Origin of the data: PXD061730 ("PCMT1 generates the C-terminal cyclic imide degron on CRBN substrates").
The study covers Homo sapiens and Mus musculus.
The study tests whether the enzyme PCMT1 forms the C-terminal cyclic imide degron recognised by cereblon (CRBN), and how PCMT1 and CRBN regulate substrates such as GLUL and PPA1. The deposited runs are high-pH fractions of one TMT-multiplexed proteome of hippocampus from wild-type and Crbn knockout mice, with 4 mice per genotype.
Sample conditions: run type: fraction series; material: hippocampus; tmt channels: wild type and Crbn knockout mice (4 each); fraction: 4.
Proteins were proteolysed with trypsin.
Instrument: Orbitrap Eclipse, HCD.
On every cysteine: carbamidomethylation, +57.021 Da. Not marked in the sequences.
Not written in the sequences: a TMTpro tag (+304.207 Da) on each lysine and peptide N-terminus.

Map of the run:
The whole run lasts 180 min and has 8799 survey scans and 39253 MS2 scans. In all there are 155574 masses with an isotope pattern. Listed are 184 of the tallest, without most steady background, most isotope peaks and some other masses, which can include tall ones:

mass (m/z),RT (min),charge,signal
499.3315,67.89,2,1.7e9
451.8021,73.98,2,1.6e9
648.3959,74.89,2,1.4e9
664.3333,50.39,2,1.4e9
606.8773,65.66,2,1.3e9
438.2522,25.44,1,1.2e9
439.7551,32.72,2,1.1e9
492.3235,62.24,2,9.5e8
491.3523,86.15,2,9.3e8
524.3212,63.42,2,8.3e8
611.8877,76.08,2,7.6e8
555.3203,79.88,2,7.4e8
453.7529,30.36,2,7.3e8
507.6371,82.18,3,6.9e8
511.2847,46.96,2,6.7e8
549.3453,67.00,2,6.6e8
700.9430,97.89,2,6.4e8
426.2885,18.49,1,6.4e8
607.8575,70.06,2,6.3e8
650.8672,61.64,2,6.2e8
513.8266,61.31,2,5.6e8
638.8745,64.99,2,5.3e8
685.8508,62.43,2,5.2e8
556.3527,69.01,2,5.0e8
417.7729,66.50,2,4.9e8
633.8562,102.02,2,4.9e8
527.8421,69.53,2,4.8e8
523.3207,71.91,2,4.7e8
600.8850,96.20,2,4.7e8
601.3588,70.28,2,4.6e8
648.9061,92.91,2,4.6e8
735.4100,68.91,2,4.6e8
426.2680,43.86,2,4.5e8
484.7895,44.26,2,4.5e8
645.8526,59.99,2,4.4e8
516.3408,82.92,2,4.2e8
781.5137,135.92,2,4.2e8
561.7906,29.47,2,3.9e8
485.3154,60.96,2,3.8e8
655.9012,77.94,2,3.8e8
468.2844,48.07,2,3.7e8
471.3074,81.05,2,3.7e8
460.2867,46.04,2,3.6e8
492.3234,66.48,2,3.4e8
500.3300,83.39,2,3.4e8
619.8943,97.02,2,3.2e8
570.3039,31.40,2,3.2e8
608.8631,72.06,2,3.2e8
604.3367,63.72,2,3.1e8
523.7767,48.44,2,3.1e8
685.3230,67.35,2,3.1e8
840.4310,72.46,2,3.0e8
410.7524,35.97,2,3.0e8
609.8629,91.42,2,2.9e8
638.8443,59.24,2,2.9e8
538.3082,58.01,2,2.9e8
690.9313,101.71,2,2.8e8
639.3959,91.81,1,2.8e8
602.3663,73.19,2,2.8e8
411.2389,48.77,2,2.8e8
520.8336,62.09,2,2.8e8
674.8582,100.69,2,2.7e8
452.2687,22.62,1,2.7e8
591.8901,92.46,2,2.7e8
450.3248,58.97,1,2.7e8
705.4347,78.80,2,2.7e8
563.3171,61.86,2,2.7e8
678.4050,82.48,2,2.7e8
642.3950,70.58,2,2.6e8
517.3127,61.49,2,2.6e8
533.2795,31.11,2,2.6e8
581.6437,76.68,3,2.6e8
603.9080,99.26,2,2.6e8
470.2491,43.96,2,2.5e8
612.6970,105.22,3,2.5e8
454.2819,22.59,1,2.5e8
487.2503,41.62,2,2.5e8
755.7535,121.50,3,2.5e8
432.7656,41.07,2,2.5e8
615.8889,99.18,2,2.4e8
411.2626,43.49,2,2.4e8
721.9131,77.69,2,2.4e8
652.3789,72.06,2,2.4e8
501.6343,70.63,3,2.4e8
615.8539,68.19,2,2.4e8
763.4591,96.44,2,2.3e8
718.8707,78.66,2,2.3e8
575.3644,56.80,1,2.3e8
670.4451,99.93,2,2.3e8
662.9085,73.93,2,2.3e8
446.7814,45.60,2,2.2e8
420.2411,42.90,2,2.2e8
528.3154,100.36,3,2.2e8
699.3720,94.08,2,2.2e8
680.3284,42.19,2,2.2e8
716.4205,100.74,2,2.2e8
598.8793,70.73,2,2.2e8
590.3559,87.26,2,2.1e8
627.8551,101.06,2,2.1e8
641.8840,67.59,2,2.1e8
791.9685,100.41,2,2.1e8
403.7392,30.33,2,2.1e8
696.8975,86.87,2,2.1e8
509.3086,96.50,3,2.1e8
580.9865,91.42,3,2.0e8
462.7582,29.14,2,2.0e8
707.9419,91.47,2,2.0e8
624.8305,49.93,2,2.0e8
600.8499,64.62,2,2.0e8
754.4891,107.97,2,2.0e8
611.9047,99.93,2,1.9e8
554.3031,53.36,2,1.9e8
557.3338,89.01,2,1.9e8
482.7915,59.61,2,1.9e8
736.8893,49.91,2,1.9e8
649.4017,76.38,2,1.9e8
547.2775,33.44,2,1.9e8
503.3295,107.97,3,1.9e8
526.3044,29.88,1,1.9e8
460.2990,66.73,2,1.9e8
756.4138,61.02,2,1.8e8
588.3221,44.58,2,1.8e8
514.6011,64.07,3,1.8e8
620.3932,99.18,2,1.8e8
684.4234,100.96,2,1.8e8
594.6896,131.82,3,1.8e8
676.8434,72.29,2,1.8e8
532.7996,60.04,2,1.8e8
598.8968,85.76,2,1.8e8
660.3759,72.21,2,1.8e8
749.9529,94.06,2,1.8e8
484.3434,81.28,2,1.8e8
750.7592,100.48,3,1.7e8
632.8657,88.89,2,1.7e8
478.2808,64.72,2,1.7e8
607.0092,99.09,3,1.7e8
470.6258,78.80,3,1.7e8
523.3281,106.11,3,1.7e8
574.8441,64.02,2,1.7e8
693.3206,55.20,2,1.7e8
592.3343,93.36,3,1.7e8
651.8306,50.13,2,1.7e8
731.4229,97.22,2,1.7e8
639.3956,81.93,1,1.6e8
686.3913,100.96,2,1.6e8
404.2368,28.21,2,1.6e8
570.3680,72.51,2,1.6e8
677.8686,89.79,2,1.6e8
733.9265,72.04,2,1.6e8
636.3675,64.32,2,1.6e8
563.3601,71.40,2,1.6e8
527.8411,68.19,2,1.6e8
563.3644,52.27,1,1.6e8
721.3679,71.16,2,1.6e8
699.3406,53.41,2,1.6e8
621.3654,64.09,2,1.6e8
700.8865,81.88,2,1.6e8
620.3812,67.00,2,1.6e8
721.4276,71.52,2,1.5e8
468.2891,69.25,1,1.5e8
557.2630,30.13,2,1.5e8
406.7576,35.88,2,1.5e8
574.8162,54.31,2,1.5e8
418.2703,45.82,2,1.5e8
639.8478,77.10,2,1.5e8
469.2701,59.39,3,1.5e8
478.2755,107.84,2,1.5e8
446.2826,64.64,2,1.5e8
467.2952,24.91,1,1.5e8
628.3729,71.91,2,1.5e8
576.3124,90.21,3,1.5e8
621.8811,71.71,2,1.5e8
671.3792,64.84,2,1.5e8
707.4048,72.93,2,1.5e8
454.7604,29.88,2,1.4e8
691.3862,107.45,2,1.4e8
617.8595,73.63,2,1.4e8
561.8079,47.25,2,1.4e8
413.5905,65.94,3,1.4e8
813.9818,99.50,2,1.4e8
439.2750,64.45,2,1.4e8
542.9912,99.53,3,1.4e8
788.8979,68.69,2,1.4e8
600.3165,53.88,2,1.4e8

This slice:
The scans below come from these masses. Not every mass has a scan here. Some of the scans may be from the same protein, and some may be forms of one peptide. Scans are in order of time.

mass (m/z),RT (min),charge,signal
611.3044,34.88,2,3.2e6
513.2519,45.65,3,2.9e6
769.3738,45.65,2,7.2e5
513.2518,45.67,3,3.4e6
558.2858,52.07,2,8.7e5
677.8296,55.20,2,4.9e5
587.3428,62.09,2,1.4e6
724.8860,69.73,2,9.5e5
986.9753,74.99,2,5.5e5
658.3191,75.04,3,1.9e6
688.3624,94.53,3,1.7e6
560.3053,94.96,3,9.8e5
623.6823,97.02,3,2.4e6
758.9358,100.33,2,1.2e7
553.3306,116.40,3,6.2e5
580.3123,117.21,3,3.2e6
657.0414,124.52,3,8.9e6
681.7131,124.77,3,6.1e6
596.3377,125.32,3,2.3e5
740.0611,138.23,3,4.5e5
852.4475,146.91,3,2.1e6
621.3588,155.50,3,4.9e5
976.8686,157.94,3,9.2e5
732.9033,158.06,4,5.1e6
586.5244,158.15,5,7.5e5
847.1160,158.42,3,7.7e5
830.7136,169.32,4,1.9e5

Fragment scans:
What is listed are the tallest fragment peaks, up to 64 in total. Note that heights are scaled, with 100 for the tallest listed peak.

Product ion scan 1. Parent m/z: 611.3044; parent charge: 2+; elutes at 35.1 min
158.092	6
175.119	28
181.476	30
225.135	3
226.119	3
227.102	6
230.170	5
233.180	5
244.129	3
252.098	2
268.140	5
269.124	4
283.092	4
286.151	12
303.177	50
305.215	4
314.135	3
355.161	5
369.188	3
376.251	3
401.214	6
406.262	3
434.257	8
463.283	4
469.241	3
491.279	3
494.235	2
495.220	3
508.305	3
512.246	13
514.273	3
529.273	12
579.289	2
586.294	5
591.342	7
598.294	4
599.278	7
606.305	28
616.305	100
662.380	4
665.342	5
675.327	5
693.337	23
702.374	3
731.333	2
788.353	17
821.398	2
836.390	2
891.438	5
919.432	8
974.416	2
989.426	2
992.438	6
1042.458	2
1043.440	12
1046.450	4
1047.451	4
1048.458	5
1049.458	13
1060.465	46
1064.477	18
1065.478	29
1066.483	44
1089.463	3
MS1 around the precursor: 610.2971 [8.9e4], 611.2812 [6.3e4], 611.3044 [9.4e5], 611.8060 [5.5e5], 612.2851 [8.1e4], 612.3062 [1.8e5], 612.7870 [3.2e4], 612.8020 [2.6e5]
Proposed peptide: EGDSPEQR [99%]
From: Mitochondrial protein C2orf69 homolog (Q9D9H8)
Assignments: 616.305 is y5 | 303.177 is y2 | 606.305 is b3 | 175.119 is y1 | 693.337 is b4 | 788.353 is y7 | 512.246 is y4-NH3 | 529.273 is y4 | 286.151 is y2-NH3 | 919.432 is b6 | 434.257 is b1 | 599.278 is y5-NH3 | 227.102 is int(PE) | 158.092 is y1-NH3 | 675.327 is b4-H2O | 355.161 is int(PEQ) | 891.438 is a6 | 665.342 is a4 | 463.283 is a2 | 598.294 is y5-H2O | 305.215 is tag ion | 406.262 is a1 | 491.279 is b2 | 314.135 is int(SPE) | 731.333 is y6

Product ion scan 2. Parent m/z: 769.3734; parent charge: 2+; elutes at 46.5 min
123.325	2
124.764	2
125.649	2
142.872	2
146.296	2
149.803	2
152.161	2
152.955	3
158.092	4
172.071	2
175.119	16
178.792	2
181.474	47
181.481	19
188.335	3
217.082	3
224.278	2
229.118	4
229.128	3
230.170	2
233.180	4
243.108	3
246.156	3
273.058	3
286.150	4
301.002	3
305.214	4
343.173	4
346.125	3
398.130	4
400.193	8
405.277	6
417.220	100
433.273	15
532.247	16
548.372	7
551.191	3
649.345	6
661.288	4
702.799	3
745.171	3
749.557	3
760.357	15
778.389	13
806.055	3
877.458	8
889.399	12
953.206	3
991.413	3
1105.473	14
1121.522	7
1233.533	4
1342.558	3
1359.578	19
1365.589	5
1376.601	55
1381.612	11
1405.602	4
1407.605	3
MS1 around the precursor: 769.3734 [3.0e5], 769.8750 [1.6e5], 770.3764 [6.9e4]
Proposed peptide: QSEEVEDGGGAR [99%]
From: Long-chain-fatty-acid--CoA ligase 6 (Acsl6, Q91WC3)
Assignments: 417.220 is y5 | 532.247 is y6 | 175.119 is y1 | 433.273 is b1 | 760.357 is y8 | 1105.473 is y11 | 778.389 is b4 | 889.399 is y9 | 400.193 is y5-NH3 | 877.458 is b5 | 1121.522 is b7 | 405.277 is a1 | 649.345 is b3 | 158.092 is y1-NH3 | 229.118 is int(EV) | 286.150 is y3-NH3 | 661.288 is y7 | 305.214 is tag ion | 343.173 is y4-NH3 | 346.125 is int(SEE) | 243.108 is int(GGGA) | 229.128 is y2-NH3 | 217.082 is int(SE) | 246.156 is y2 | 172.071 is int(GGG)

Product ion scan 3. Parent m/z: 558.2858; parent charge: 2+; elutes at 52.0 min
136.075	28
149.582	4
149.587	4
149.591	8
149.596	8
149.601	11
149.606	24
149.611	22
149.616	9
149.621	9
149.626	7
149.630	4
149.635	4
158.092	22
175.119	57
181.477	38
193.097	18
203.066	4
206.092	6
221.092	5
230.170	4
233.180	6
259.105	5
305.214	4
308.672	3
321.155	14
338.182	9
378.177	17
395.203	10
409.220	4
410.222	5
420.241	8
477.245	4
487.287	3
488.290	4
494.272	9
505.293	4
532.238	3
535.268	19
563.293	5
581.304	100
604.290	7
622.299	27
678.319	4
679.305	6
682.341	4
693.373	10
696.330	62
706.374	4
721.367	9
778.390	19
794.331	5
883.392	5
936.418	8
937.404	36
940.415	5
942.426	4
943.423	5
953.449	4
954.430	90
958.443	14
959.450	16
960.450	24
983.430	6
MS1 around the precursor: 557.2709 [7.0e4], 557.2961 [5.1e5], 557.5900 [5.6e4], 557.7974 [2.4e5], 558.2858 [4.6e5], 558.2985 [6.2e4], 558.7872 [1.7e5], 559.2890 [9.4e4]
Proposed peptide: DDSVGYR [99%]
From: ER membrane protein complex subunit 1 (Emc1, Q8C7X2)
Assignments: 581.304 is y5 | 696.330 is y6 | 175.119 is y1 | 136.075 is Y immonium | 622.299 is b3 | 158.092 is y1-NH3 | 778.390 is b5 | 535.268 is b2 | 193.097 is int(GY-CO) | 378.177 is y3-NH3 | 321.155 is y2-NH3 | 395.203 is y3 | 693.373 is a4 | 494.272 is y4 | 338.182 is y2 | 721.367 is b4 | 420.241 is b1 | 604.290 is b3-H2O | 679.305 is y6-NH3 | 221.092 is int(GY) | 563.293 is y5-H2O | 477.245 is y4-NH3 | 305.214 is tag ion | 678.319 is y6-H2O | 203.066 is int(DS)

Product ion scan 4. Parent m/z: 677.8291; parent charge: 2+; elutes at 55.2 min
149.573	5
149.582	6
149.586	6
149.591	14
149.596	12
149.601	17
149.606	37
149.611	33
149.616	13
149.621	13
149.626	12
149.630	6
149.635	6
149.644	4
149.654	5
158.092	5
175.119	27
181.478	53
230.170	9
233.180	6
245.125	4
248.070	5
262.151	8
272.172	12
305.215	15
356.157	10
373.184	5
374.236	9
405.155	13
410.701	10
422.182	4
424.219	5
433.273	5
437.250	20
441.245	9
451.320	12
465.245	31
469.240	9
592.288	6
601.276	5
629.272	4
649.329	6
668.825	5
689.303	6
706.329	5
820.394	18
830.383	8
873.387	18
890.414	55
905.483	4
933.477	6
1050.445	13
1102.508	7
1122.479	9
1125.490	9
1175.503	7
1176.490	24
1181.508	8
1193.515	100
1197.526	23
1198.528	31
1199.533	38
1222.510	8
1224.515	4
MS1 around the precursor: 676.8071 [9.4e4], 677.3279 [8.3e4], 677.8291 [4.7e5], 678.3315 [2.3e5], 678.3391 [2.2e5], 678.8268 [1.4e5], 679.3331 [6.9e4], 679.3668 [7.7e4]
Proposed peptide: CPSNGLCSR [99%]
From: TM2 domain-containing protein 3 (Tm2d3, Q8BJ83)
Assignments: 890.414 is y8 | 465.245 is b1 | 175.119 is y1 | 437.250 is a1 | 873.387 is y8-NH3 | 820.394 is b5 | 305.215 is tag ion | 405.155 is y3-NH3 | 356.157 is int(PSNG) | 469.240 is int(PSNGL) | 262.151 is y2 | 933.477 is b6 | 592.288 is y5 | 649.329 is b3 | 689.303 is y6-NH3 | 668.825 is precursor-H2O++ | 158.092 is y1-NH3 | 706.329 is y6 | 629.272 is int(PSNGLC) | 245.125 is y2-NH3 | 422.182 is y3 | 905.483 is a6

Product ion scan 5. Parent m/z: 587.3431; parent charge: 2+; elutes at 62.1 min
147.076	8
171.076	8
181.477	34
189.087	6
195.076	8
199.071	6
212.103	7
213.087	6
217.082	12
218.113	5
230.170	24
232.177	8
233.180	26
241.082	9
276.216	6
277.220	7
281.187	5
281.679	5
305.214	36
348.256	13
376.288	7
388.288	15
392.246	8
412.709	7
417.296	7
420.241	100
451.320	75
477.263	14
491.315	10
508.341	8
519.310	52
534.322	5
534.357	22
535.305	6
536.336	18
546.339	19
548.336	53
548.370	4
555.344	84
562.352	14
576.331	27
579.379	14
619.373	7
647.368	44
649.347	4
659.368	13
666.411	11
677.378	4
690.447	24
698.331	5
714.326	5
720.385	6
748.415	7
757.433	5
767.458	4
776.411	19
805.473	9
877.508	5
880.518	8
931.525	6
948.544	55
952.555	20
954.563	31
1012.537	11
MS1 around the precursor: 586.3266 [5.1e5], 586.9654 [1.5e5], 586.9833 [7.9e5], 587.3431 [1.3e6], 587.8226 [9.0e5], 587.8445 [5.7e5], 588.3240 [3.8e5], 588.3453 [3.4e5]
Proposed peptide: no reliable match

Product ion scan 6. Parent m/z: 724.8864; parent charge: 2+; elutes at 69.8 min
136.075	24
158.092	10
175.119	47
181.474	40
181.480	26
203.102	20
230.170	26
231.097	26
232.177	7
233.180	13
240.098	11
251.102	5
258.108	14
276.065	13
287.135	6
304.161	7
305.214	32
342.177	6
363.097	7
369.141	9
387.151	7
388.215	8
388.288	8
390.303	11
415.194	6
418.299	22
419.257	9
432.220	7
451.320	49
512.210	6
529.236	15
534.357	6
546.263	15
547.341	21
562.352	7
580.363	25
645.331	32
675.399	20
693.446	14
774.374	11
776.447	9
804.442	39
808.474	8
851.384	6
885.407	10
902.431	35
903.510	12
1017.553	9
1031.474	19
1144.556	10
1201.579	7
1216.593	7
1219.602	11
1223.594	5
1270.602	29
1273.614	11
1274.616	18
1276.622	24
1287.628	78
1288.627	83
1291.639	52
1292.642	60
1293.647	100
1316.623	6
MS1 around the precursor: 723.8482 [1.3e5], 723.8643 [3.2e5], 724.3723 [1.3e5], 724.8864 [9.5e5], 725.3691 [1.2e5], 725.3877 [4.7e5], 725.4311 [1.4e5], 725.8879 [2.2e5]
Proposed peptide: LEQEVNQER [99%]
From: Breakpoint cluster region protein (Bcr, Q6PAJ1)
Assignments: 175.119 is y1 | 804.442 is b4 | 902.431 is y7 | 305.214 is tag ion | 645.331 is y5 | 418.299 is b1 | 547.341 is b2 | 675.399 is b3 | 1031.474 is y8 | 529.236 is y4-NH3 | 546.263 is y4 | 903.510 is b5 | 774.374 is y6 | 390.303 is a1 | 158.092 is y1-NH3 | 885.407 is y7-NH3 | 1017.553 is b6 | 776.447 is a4 | 369.141 is int(EQE-H2O) | 387.151 is int(EQE) | 432.220 is y3 | 304.161 is y2 | 287.135 is y2-NH3 | 415.194 is y3-NH3 | 342.177 is int(VNQ)

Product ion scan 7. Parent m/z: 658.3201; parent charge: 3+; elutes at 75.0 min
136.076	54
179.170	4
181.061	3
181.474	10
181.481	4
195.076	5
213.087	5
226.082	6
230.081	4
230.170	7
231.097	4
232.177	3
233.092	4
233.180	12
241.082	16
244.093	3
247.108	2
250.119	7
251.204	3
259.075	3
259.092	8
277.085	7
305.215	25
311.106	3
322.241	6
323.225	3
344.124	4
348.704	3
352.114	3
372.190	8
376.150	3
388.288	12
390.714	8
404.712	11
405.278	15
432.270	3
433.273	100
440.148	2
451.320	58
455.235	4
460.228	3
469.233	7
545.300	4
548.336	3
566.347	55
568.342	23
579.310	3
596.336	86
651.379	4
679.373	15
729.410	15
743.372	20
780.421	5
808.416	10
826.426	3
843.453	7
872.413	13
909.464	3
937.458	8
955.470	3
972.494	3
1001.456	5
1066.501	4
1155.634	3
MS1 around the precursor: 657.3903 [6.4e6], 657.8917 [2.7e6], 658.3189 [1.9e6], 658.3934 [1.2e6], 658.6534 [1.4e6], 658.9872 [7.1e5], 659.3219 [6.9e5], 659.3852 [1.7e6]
Proposed peptide: QYM(ox)EEENYDK [99%]
From: Mitochondrial import receptor subunit TOM70 (Tomm70, Q9CZW5)
Assignments: 433.273 is b1 | 596.336 is b2 | 451.320 is y1 | 566.347 is y2 | 136.076 is Y immonium | 305.215 is tag ion | 568.342 is a2 | 743.372 is b3 | 241.082 is int(EE-H2O) | 729.410 is y3 | 405.278 is a1 | 679.373 is b3-CH4SO | 872.413 is b4 | 808.416 is b4-CH4SO | 259.092 is int(EE) | 937.458 is b5-CH4SO | 843.453 is y4 | 277.085 is int(M(ox)E) | 226.082 is int(EN-H2O) | 1001.456 is b5 | 231.097 is int(EE-CO) | 1066.501 is b6-CH4SO | 244.093 is int(EN) | 311.106 is int(YM(ox)) | 259.075 is int(M(ox)E-H2O) | 826.426 is y4-NH3 | 579.310 is b2-NH3 | 548.336 is y2-H2O | 972.494 is y5 | 955.470 is y5-NH3 | 440.148 is int(YM(ox)E)

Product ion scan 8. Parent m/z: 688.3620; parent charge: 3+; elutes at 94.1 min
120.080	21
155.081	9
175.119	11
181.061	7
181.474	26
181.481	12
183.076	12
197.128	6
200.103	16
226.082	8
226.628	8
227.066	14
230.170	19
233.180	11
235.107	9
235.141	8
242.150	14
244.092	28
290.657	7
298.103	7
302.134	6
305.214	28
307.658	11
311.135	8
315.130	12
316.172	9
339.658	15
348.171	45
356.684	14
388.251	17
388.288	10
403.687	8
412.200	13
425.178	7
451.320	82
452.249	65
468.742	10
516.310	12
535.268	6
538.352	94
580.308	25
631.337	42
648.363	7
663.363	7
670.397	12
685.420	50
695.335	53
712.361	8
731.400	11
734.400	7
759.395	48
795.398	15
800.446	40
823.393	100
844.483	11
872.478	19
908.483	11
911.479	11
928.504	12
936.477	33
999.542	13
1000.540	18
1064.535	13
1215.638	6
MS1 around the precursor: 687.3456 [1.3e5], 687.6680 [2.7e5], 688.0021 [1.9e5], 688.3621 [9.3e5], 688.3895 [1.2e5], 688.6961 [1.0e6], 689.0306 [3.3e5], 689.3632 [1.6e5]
Proposed peptide: M(ox)QDQLQAQDFSK [99%]
From: EH domain-containing protein 3 (Ehd3, Q9QXY6)
Assignments: 823.393 is b4 | 538.352 is y2 | 451.320 is y1 | 452.249 is b1 | 695.335 is b3 | 685.420 is y3 | 759.395 is b4-CH4SO | 631.337 is b3-CH4SO | 800.446 is y4 | 936.477 is b5 | 244.092 is int(QD) | 305.214 is tag ion | 580.308 is b2 | 120.080 is F immonium | 872.478 is b5-CH4SO | 1000.540 is b6-CH4SO | 200.103 is int(QA) | 795.398 is a4 | 242.150 is int(QL) | 999.542 is y6 | 1064.535 is b6 | 516.310 is b2-CH4SO | 928.504 is y5 | 315.130 is int(AQD) | 908.483 is a5 | 911.479 is y5-NH3 | 235.107 is int(FS)

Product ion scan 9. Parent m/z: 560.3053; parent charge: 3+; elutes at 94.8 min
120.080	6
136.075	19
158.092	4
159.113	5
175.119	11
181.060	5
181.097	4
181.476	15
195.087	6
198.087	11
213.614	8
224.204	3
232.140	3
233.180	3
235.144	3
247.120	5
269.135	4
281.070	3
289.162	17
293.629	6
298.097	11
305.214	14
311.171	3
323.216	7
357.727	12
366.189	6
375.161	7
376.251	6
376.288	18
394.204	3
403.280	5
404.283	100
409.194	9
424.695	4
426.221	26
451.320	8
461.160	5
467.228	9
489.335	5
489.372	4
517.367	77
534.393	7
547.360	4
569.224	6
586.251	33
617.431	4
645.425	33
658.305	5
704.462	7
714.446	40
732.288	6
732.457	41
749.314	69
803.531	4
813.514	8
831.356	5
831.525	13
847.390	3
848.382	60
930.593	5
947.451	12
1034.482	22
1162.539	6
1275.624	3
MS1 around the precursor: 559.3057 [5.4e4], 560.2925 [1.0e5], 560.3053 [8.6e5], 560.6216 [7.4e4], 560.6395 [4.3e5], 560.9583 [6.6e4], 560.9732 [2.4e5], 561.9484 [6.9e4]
Proposed peptide: VIQSVVYCHGGR [99%]
From: Long-chain-fatty-acid--CoA ligase 6 (Acsl6, Q91WC3)
Assignments: 404.283 is b1 | 517.367 is b2 | 749.314 is y6 | 848.382 is y7 | 732.457 is b4 | 714.446 is b4-H2O | 645.425 is b3 | 586.251 is y5 | 426.221 is y4 | 1034.482 is y9 | 136.075 is Y immonium | 376.288 is a1 | 289.162 is y3 | 305.214 is tag ion | 831.525 is b5 | 947.451 is y8 | 298.097 is int(CH) | 175.119 is y1 | 409.194 is y4-NH3 | 213.614 is y4++ | 813.514 is b5-H2O | 375.161 is y6++ | 704.462 is a4 | 732.288 is y6-NH3 | 569.224 is y5-NH3 | 195.087 is int(HG) | 293.629 is y5++ | 1162.539 is y10 | 461.160 is int(YCH) | 831.356 is y7-NH3 | 930.593 is b6 | 489.372 is a2 | 803.531 is a5 | 158.092 is y1-NH3 | 617.431 is a3 | 424.695 is y7++ | 1275.624 is y11 | 232.140 is y2

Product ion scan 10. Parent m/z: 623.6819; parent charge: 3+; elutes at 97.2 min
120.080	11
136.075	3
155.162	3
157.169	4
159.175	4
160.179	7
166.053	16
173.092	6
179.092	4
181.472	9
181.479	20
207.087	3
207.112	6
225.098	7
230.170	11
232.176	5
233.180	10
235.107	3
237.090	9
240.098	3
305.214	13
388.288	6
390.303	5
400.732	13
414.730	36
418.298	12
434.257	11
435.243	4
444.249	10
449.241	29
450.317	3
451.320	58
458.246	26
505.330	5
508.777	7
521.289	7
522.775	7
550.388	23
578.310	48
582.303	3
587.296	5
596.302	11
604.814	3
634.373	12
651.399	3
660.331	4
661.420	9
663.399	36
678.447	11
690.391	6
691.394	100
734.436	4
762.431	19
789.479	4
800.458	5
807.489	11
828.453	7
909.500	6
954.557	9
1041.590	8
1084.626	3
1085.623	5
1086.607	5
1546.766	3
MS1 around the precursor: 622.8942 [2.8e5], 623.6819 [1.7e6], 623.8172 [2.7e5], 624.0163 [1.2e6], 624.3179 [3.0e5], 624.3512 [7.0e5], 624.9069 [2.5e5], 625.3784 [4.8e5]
Proposed peptide: ESGLHSFEQVK [99%]
From: Long-chain-fatty-acid--CoA ligase 6 (Acsl6, Q91WC3)
Assignments: 691.394 is b4 | 451.320 is y1 | 578.310 is b3 | 663.399 is a4 | 414.730 is b5++ | 449.241 is b6-H2O++ | 458.246 is b6++ | 550.388 is y2 | 305.214 is tag ion | 596.302 is b8++ | 120.080 is F immonium | 434.257 is b1 | 678.447 is y3 | 807.489 is y4 | 954.557 is y5 | 661.420 is y3-NH3 | 1041.590 is y6 | 522.775 is b7-H2O++ | 225.098 is int(HS) | 828.453 is b5 | 521.289 is b2 | 207.112 is int(SF-CO) | 587.296 is b8-H2O++ | 800.458 is a5 | 789.479 is y4-H2O | 660.331 is b9++ | 207.087 is int(HS-H2O) | 235.107 is int(SF)

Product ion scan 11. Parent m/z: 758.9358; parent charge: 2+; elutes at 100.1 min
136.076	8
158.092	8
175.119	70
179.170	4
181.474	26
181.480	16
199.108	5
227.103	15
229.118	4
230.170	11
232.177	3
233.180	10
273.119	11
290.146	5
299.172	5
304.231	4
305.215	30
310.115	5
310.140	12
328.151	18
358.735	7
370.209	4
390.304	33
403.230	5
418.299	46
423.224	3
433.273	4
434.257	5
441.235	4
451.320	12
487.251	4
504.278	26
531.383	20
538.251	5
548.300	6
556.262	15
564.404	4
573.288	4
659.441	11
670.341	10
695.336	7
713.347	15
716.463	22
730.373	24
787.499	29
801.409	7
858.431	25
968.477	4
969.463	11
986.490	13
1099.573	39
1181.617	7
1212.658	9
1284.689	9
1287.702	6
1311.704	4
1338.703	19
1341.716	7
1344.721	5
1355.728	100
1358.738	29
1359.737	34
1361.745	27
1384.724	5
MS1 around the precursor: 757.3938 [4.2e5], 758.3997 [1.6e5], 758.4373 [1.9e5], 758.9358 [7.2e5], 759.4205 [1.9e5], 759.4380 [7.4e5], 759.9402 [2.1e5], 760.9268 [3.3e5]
Proposed peptide: ILQGAPETLDR [99%]
From: Exopolyphosphatase PRUNE1 (Prune1, Q8BIW1)
Assignments: 175.119 is y1 | 418.299 is b1 | 1099.573 is y10 | 390.304 is a1 | 305.215 is tag ion | 787.499 is b5 | 504.278 is y4 | 858.431 is y8 | 730.373 is y6 | 716.463 is b4 | 531.383 is b2 | 328.151 is int(PET) | 227.103 is int(PE) | 713.347 is y6-NH3 | 556.262 is int(PETLD) | 986.490 is y9 | 310.140 is int(PET-H2O) | 659.441 is b3 | 273.119 is y2-NH3 | 969.463 is y9-NH3 | 158.092 is y1-NH3 | 801.409 is y7 | 403.230 is y3 | 290.146 is y2 | 299.172 is int(LQG) | 199.108 is int(PE-CO) | 968.477 is y9-H2O | 487.251 is y4-NH3 | 370.209 is int(LQGA) | 441.235 is int(PETL) | 229.118 is int(LD)

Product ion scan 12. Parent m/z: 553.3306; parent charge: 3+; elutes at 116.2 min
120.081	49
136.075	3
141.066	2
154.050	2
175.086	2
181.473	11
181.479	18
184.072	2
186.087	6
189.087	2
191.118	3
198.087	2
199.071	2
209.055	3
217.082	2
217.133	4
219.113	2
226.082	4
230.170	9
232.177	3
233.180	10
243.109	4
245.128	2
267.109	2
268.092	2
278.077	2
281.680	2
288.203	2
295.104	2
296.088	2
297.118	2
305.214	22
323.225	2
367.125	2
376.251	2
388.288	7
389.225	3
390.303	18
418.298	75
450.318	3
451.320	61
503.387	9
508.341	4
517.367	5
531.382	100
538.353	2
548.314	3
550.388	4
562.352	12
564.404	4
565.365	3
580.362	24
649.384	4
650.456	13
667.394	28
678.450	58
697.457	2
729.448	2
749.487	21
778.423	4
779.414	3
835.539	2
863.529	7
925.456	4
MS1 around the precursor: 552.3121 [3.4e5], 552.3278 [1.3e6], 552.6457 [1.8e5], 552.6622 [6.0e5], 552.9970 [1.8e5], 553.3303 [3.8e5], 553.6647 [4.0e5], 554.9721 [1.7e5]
Proposed peptide: LLFANQSEK [99%]
From: NADH-cytochrome b5 reductase 3 (Cyb5r3, Q9DCN2)
Assignments: 531.382 is b2 | 418.298 is b1 | 451.320 is y1 | 678.450 is b3 | 120.081 is F immonium | 667.394 is y3 | 580.362 is y2 | 305.214 is tag ion | 749.487 is b4 | 390.303 is a1 | 650.456 is a3 | 562.352 is y2-H2O | 503.387 is a2 | 863.529 is b5 | 186.087 is int(AN) | 243.109 is int(NQ) | 649.384 is y3-H2O | 778.423 is y4-NH3 | 389.225 is y4-H2O++ | 191.118 is int(FA-CO) | 219.113 is int(FA) | 281.680 is y2-H2O++ | 199.071 is int(SE-H2O) | 217.082 is int(SE) | 835.539 is a5 | 189.087 is int(SE-CO)

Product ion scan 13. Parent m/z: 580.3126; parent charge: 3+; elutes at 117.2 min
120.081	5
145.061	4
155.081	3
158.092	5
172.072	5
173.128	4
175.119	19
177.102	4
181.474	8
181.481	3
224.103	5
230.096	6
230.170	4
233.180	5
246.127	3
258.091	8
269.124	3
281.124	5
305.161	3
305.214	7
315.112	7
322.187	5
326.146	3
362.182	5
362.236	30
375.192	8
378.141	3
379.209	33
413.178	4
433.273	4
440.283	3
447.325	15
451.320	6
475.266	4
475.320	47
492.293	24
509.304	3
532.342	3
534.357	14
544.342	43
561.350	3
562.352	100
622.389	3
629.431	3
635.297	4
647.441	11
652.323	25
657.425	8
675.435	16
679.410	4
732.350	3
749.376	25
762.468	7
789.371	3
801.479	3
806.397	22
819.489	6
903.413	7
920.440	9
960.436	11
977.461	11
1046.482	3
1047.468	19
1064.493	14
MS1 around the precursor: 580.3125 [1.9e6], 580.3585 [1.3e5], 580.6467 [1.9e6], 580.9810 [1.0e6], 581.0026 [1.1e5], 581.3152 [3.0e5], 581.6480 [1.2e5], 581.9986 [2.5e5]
Proposed peptide: GLSISGNGPCLGFR [99%]
From: Long-chain-fatty-acid--CoA ligase 6 (Acsl6, Q91WC3)
Assignments: 562.352 is b3 | 475.320 is b2 | 544.342 is b3-H2O | 379.209 is y3 | 362.236 is b1 | 749.376 is y6 | 652.323 is y5 | 492.293 is y4 | 806.397 is y7 | 1047.468 is y10-NH3 | 175.119 is y1 | 675.435 is b4 | 447.325 is a2 | 1064.493 is y10 | 534.357 is a3 | 977.461 is y9 | 960.436 is y9-NH3 | 647.441 is a4 | 920.440 is y8 | 258.091 is int(PC) | 657.425 is b4-H2O | 375.192 is y6++ | 762.468 is b5 | 315.112 is int(GPC) | 903.413 is y8-NH3 | 305.214 is tag ion | 819.489 is b6 | 230.096 is int(PC-CO) | 158.092 is y1-NH3 | 120.081 is F immonium | 322.187 is y2 | 362.182 is y3-NH3 | 172.072 is int(GN) | 145.061 is int(SG) | 635.297 is y5-NH3 | 475.266 is y4-NH3 | 305.161 is y2-NH3 | 155.081 is int(GP) | 1046.482 is y10-H2O | 789.371 is y7-NH3 | 326.146 is int(GNGP) | 269.124 is int(NGP) | 801.479 is b6-H2O | 732.350 is y6-NH3

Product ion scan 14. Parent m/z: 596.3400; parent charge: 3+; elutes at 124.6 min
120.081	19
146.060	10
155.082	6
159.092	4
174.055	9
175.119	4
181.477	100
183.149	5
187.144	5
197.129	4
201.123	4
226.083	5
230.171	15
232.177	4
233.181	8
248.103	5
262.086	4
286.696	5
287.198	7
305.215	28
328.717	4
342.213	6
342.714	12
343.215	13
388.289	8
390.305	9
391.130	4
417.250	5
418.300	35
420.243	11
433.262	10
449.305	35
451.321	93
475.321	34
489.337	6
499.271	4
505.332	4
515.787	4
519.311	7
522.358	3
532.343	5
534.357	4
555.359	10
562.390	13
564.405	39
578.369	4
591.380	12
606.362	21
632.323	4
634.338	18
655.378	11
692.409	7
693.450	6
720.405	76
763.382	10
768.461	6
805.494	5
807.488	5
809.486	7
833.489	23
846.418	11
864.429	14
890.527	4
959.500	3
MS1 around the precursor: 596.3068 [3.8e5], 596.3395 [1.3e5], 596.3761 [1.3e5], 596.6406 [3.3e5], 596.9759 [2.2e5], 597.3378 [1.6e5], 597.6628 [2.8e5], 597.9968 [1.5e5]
Proposed peptide: LGMNLM(ox)NELK [99%]
From: Tumor protein D53 (Tpd52l1, O54818)
Assignments: 451.321 is y1 | 720.405 is b4 | 564.405 is y2 | 418.300 is b1 | 475.321 is b2 | 305.215 is tag ion | 833.489 is b5 | 606.362 is b3 | 390.305 is a1 | 692.409 is a4 | 693.450 is y3 | 805.494 is a5 | 807.488 is y4 | 578.369 is a3 | 391.130 is int(M(ox)NE) | 890.527 is y5-CH4SO

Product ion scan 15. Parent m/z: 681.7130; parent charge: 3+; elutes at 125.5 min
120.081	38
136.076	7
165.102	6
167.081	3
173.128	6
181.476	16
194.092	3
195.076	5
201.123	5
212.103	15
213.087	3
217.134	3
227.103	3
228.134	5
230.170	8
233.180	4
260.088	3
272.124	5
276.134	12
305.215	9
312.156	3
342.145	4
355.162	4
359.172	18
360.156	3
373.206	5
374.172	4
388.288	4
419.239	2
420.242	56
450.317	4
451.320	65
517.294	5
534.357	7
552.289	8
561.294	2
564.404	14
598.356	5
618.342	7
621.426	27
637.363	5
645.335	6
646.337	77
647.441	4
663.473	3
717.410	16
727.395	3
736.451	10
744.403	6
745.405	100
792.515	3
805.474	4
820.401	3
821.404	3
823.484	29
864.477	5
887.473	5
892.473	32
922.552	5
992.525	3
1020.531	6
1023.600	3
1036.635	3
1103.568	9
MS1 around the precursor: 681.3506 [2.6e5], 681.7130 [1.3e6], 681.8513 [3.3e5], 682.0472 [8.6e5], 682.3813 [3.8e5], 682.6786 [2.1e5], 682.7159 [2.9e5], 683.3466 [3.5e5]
Proposed peptide: DPEVFQTVSDGLK [99%]
From: EH domain-containing protein 3 (Ehd3, Q9QXY6)
Assignments: 745.405 is b4 | 646.337 is b3 | 451.320 is y1 | 420.242 is b1 | 120.081 is F immonium | 892.473 is b5 | 823.484 is y5 | 621.426 is y3 | 717.410 is a4 | 564.404 is y2 | 276.134 is int(FQ) | 736.451 is y4 | 305.215 is tag ion | 1103.568 is b7-H2O | 618.342 is a3 | 173.128 is int(TV-CO) | 1020.531 is b6 | 201.123 is int(TV) | 922.552 is y6 | 517.294 is b2 | 864.477 is a5 | 805.474 is y5-H2O | 1023.600 is y7 | 727.395 is b4-H2O | 260.088 is int(SDG) | 227.103 is int(PE)

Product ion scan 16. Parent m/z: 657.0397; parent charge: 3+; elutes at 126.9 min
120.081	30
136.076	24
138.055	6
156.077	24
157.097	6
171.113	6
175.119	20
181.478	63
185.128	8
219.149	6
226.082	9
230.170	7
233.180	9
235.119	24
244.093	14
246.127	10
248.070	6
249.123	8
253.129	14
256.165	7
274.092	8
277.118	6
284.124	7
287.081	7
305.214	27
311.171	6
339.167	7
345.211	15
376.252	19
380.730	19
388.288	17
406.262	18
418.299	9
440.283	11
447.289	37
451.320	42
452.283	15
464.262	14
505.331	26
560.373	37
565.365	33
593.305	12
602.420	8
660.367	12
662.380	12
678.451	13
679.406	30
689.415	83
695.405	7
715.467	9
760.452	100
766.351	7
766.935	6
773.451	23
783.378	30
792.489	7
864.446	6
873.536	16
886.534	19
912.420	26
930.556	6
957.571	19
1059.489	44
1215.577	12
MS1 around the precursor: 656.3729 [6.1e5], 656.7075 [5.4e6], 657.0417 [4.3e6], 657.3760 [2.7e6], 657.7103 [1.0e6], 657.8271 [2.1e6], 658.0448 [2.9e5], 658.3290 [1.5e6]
Proposed peptide: AALEALGSCLNNK [99%]
From: Serine hydroxymethyltransferase, mitochondrial (Shmt2, Q9CZN7)
Assignments: 760.452 is b5 | 689.415 is b4 | 451.320 is y1 | 560.373 is b3 | 447.289 is b2 | 565.365 is y2 | 679.406 is y3 | 305.214 is tag ion | 376.252 is b1 | 873.536 is b6 | 662.380 is y3-NH3 | 792.489 is y4 | 930.556 is b7

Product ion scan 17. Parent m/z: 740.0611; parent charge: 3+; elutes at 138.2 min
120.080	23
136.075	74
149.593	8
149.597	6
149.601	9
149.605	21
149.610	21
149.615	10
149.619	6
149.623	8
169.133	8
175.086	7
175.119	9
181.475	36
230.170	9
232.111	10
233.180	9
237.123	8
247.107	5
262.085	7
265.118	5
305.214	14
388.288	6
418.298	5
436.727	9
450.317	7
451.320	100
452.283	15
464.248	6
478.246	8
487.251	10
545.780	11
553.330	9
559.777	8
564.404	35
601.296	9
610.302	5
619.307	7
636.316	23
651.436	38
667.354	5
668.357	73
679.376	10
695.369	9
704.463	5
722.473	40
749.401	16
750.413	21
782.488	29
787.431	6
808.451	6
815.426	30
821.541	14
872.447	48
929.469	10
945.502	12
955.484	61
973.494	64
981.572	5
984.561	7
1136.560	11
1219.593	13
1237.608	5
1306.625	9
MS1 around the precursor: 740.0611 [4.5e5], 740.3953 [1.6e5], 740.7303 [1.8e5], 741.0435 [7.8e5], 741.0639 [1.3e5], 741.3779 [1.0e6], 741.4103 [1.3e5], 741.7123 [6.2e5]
Proposed peptide: FTDFGTYTCVASLK [99%]
From: MAM domain-containing glycosylphosphatidylinositol anchor protein 2 (Mdga2, P60755)
Assignments: 451.320 is y1 | 136.075 is Y immonium | 668.357 is b3 | 973.494 is b6 | 955.484 is b6-H2O | 872.447 is b5 | 722.473 is y4 | 651.436 is y3 | 564.404 is y2 | 815.426 is b4 | 120.080 is F immonium | 452.283 is b1 | 305.214 is tag ion | 821.541 is y5 | 1219.593 is b8-H2O | 945.502 is a6 | 1136.560 is b7 | 553.330 is b2 | 237.123 is int(TY-CO) | 262.085 is int(TC) | 787.431 is a4 | 247.107 is int(TY-H2O) | 265.118 is int(TY) | 704.463 is y4-H2O | 981.572 is y6 | 1237.608 is b8

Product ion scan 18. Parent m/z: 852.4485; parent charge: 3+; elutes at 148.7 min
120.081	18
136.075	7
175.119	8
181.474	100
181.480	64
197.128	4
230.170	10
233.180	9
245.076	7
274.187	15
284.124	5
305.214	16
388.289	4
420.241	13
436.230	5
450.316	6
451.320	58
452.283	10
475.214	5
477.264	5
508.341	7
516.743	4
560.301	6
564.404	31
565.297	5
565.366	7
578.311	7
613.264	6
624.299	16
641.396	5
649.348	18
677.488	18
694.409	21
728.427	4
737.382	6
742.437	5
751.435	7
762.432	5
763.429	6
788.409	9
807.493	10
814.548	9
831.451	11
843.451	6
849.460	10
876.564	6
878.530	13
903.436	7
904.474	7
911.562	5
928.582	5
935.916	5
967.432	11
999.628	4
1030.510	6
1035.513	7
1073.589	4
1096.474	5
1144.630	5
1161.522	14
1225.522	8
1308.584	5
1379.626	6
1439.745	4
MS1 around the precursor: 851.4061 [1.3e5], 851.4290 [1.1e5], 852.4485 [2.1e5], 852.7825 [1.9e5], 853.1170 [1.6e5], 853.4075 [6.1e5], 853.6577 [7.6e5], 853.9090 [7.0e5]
Proposed peptide: DGM(ox)LDDEEFALANHLIK [99%]
From: EH domain-containing protein 3 (Ehd3, Q9QXY6)
Assignments: 451.320 is y1 | 564.404 is y2 | 120.081 is F immonium | 677.488 is y3 | 624.299 is b3 | 305.214 is tag ion | 1161.522 is b8-CH4SO | 420.241 is b1 | 967.432 is b6 | 788.409 is b5-CH4SO | 814.548 is y4 | 1225.522 is b8 | 903.436 is b6-CH4SO | 737.382 is b4 | 560.301 is b3-CH4SO | 1379.626 is b10-CH4SO | 928.582 is y5 | 911.562 is y5-NH3 | 1308.584 is b9-CH4SO | 1096.474 is b7 | 436.230 is int(LANH) | 477.264 is b2 | 999.628 is y6

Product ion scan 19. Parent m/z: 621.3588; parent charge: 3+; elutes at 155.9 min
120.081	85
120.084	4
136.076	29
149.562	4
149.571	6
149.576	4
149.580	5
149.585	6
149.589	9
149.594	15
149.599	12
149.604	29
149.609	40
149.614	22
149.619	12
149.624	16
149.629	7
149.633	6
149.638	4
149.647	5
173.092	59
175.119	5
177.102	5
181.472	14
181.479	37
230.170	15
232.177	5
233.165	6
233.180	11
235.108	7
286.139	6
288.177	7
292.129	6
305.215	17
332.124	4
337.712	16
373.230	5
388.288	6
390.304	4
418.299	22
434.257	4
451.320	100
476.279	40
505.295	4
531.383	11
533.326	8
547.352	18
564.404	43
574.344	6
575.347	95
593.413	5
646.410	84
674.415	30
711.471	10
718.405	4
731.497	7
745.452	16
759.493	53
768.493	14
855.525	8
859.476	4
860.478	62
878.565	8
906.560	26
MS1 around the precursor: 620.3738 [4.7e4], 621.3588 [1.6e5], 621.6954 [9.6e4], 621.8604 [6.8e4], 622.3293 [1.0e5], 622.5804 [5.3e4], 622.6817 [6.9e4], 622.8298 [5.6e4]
Proposed peptide: GNVVADFSGFLK [99%]
From: Long-chain-fatty-acid--CoA ligase 6 (Acsl6, Q91WC3)
Assignments: 451.320 is y1 | 575.347 is b3 | 120.081 is F immonium | 860.478 is b6 | 564.404 is y2 | 476.279 is b2 | 674.415 is b4 | 547.352 is a3 | 305.215 is tag ion | 745.452 is b5 | 768.493 is y4 | 711.471 is y3 | 855.525 is y5 | 235.108 is int(FS) | 286.139 is int(VAD) | 292.129 is int(FSG)

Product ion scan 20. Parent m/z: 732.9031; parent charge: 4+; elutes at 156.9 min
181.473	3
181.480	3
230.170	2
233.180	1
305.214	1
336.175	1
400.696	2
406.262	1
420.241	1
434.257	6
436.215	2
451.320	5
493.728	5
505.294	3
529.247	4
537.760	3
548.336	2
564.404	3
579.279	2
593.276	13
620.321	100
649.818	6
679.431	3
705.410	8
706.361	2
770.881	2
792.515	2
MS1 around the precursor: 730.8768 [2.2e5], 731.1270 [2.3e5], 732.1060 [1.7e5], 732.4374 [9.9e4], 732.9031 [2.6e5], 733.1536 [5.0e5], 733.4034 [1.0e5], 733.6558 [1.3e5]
Proposed peptide: N(deam)GGHEADAQILELNQQLLDLK [98%]
From: Microtubule-associated protein RP/EB family member 3 (Mapre3, Q6PER3)
Assignments: 593.276 is b9++ | 649.818 is b10++ | 493.728 is b7++ | 451.320 is y1 | 529.247 is b8++ | 679.431 is y3 | 564.404 is y2 | 792.515 is y4 | 770.881 is b12++ | 400.696 is b5++ | 706.361 is b11++ | 436.215 is b6++ | 420.241 is b1 | 305.214 is tag ion | 336.175 is b4++

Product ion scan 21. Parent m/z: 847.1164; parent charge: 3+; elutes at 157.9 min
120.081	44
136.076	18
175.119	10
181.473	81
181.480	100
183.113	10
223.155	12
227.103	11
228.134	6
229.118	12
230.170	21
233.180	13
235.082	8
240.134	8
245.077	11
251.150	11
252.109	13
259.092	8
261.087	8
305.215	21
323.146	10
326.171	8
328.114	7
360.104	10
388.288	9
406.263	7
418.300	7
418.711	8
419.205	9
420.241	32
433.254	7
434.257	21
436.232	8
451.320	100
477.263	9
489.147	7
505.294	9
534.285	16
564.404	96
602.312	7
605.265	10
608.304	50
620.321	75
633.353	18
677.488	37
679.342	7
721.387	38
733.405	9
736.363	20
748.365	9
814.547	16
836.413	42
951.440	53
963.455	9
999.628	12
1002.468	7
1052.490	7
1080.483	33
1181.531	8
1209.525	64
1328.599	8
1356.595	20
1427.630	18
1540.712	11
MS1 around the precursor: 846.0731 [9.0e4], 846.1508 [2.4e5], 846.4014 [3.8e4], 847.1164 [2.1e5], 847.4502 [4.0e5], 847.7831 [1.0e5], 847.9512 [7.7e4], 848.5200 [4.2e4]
Against scan 18, the neutral mass is about 16.00 Da lighter. The peaks in common include that scan's b1, b2, y1, y2, y3, y4 and y6. Shifted by that mass: scan 18's b3 to 608.304, b4 to 721.387, b6 to 951.440, b7 to 1080.483, b8 to 1209.525.
Proposed peptide: DGMLDDEEFALANHLIK [99%]
From: EH domain-containing protein 3 (Ehd3, Q9QXY6)
Assignments: 451.320 is y1 | 564.404 is y2 | 1209.525 is b8 | 951.440 is b6 | 608.304 is b3 | 120.081 is F immonium | 836.413 is b5 | 721.387 is b4 | 677.488 is y3 | 1080.483 is b7 | 420.241 is b1 | 305.215 is tag ion | 1356.595 is b9 | 1427.630 is b10 | 814.547 is y4 | 252.109 is int(NH) | 229.118 is int(LD) | 223.155 is int(HL-CO) | 999.628 is y6 | 251.150 is int(HL) | 245.077 is int(DE) | 1540.712 is b11 | 360.104 is int(DDE) | 323.146 is int(ANH) | 477.263 is b2 | 1328.599 is a9 | 436.232 is int(LANH) | 1181.531 is a8 | 259.092 is int(EE) | 489.147 is int(DDEE) | 1052.490 is a7

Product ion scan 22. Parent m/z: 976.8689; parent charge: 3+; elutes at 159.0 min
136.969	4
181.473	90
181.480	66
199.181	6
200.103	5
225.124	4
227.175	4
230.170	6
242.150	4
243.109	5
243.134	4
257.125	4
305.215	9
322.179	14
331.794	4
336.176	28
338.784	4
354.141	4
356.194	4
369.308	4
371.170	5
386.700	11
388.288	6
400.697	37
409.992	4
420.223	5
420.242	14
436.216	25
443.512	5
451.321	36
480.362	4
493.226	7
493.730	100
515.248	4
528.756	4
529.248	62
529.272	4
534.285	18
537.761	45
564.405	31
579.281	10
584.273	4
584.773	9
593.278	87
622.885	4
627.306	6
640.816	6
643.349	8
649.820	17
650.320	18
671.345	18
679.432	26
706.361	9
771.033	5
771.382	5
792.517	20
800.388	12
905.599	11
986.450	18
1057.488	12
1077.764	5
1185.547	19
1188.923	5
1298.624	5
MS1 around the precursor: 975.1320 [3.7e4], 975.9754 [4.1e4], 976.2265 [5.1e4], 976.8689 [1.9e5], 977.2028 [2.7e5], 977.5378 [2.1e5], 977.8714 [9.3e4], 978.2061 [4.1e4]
Same neutral mass as scan 20, in a different charge state, but 2 min later. Shared peaks include that scan's b8++, b9++, b10++, b11++, y1, y2, y3 and y4.
Proposed peptide: N(deam)GGHEADAQILELNQQLLDLK [99%]
From: Microtubule-associated protein RP/EB family member 3 (Mapre3, Q6PER3)
Assignments: 493.730 is b7++ | 593.278 is b9++ | 529.248 is b8++ | 400.697 is b5++ | 451.321 is y1 | 564.405 is y2 | 336.176 is b4++ | 679.432 is y3 | 436.216 is b6++ | 792.517 is y4 | 1185.547 is b9 | 534.285 is b3 | 671.345 is b4 | 986.450 is b7 | 650.320 is b10++ iso1 | 649.820 is b10++ | 420.242 is b1 | 1057.488 is b8 | 800.388 is b5 | 905.599 is y5 | 305.215 is tag ion | 706.361 is b11++ | 643.349 is a4 | 199.181 is int(IL-CO) | 640.816 is b10-H2O++ | 1298.624 is b10 | 371.170 is int(NQQ) | 243.109 is int(NQ) | 200.103 is int(AQ) | 242.150 is int(QI) | 584.273 is b9-H2O++ | 257.125 is int(QQ) | 227.175 is int(IL) | 225.124 is int(LE-H2O) | 356.194 is int(LNQ) | 243.134 is int(LE)

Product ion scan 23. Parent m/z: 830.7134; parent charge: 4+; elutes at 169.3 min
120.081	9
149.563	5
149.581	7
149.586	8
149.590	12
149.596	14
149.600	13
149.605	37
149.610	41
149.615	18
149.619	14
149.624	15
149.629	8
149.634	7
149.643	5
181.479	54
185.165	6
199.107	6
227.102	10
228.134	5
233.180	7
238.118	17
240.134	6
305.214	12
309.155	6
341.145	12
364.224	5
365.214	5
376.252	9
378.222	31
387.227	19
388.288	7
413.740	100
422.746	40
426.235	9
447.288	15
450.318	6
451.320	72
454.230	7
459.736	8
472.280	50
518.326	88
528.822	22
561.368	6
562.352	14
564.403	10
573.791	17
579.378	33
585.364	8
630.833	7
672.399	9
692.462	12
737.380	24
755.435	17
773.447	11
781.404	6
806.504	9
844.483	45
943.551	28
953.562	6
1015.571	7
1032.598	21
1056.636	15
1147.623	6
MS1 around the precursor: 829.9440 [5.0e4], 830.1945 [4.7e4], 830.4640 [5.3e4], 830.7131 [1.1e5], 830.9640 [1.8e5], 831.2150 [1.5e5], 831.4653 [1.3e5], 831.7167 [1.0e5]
Proposed peptide: AAAPGTAVLLVTANVGSLFDDPENLQK [99%]
From: Inositol polyphosphate-5-phosphatase A (Inpp5a, Q7TNC9)
Assignments: 518.326 is b3 | 451.320 is y1 | 844.483 is b7 | 579.378 is y2 | 943.551 is b8 | 1032.598 is y6 | 755.435 is b6-H2O | 1056.636 is b9 | 447.288 is b2 | 562.352 is y2-NH3 | 341.145 is int(PEN) | 305.214 is tag ion | 692.462 is y3 | 773.447 is b6 | 120.081 is F immonium | 376.252 is b1 | 806.504 is y4 | 672.399 is b5 | 426.235 is int(PGTAV) | 454.230 is int(PENL) | 1015.571 is y6-NH3 | 240.134 is int(AAP) | 1147.623 is y7 | 561.368 is y2-H2O

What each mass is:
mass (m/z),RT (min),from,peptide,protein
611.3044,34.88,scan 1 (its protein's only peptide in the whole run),EGDSPEQR,Mitochondrial protein C2orf69 homolog (Q9D9H8) (rests on one peptide)
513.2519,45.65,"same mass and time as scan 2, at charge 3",QSEEVEDGGGAR,Acsl6
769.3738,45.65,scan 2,QSEEVEDGGGAR,Acsl6
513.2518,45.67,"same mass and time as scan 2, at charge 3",QSEEVEDGGGAR,Acsl6
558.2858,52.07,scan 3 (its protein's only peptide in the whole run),DDSVGYR,Emc1 (rests on one peptide)
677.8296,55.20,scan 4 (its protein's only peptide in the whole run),CPSNGLCSR,Tm2d3 (rests on one peptide)
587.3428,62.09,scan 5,unlabelled,-
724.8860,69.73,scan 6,LEQEVNQER,Bcr
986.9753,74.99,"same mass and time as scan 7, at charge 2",QYM(ox)EEENYDK,Tomm70
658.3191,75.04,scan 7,QYM(ox)EEENYDK,Tomm70
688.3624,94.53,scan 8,M(ox)QDQLQAQDFSK,Ehd3
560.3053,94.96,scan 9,VIQSVVYCHGGR,Acsl6
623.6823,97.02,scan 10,ESGLHSFEQVK,Acsl6
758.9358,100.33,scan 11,ILQGAPETLDR,Prune1
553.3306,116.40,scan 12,LLFANQSEK,Cyb5r3
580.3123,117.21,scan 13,GLSISGNGPCLGFR,Acsl6
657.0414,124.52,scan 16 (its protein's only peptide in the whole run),AALEALGSCLNNK,Shmt2 (rests on one peptide)
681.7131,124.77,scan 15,DPEVFQTVSDGLK,Ehd3
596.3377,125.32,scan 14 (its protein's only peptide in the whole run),LGMNLM(ox)NELK,Tpd52l1 (rests on one peptide)
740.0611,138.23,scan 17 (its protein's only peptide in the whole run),FTDFGTYTCVASLK,Mdga2 (rests on one peptide)
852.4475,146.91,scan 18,DGM(ox)LDDEEFALANHLIK,Ehd3
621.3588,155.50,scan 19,GNVVADFSGFLK,Acsl6
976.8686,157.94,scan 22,N(deam)GGHEADAQILELNQQLLDLK,Mapre3
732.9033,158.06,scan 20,N(deam)GGHEADAQILELNQQLLDLK,Mapre3
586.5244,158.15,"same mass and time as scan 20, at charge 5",N(deam)GGHEADAQILELNQQLLDLK,Mapre3
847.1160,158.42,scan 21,DGMLDDEEFALANHLIK,Ehd3
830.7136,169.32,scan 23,AAAPGTAVLLVTANVGSLFDDPENLQK,Inpp5a

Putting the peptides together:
- Scans 2, 9, 10, 13 and 19: 5 peptides of Long-chain-fatty-acid--CoA ligase 6 (Acsl6, Q91WC3). These scans cover residues 60-71, 99-112, 291-302, 329-340 and 644-654 of its 697 residues.
- Scans 8, 15, 18 and 21: 3 peptides of EH domain-containing protein 3 (Ehd3, Q9QXY6). These scans cover residues 14-26, 359-370 and 493-509 of its 535 residues.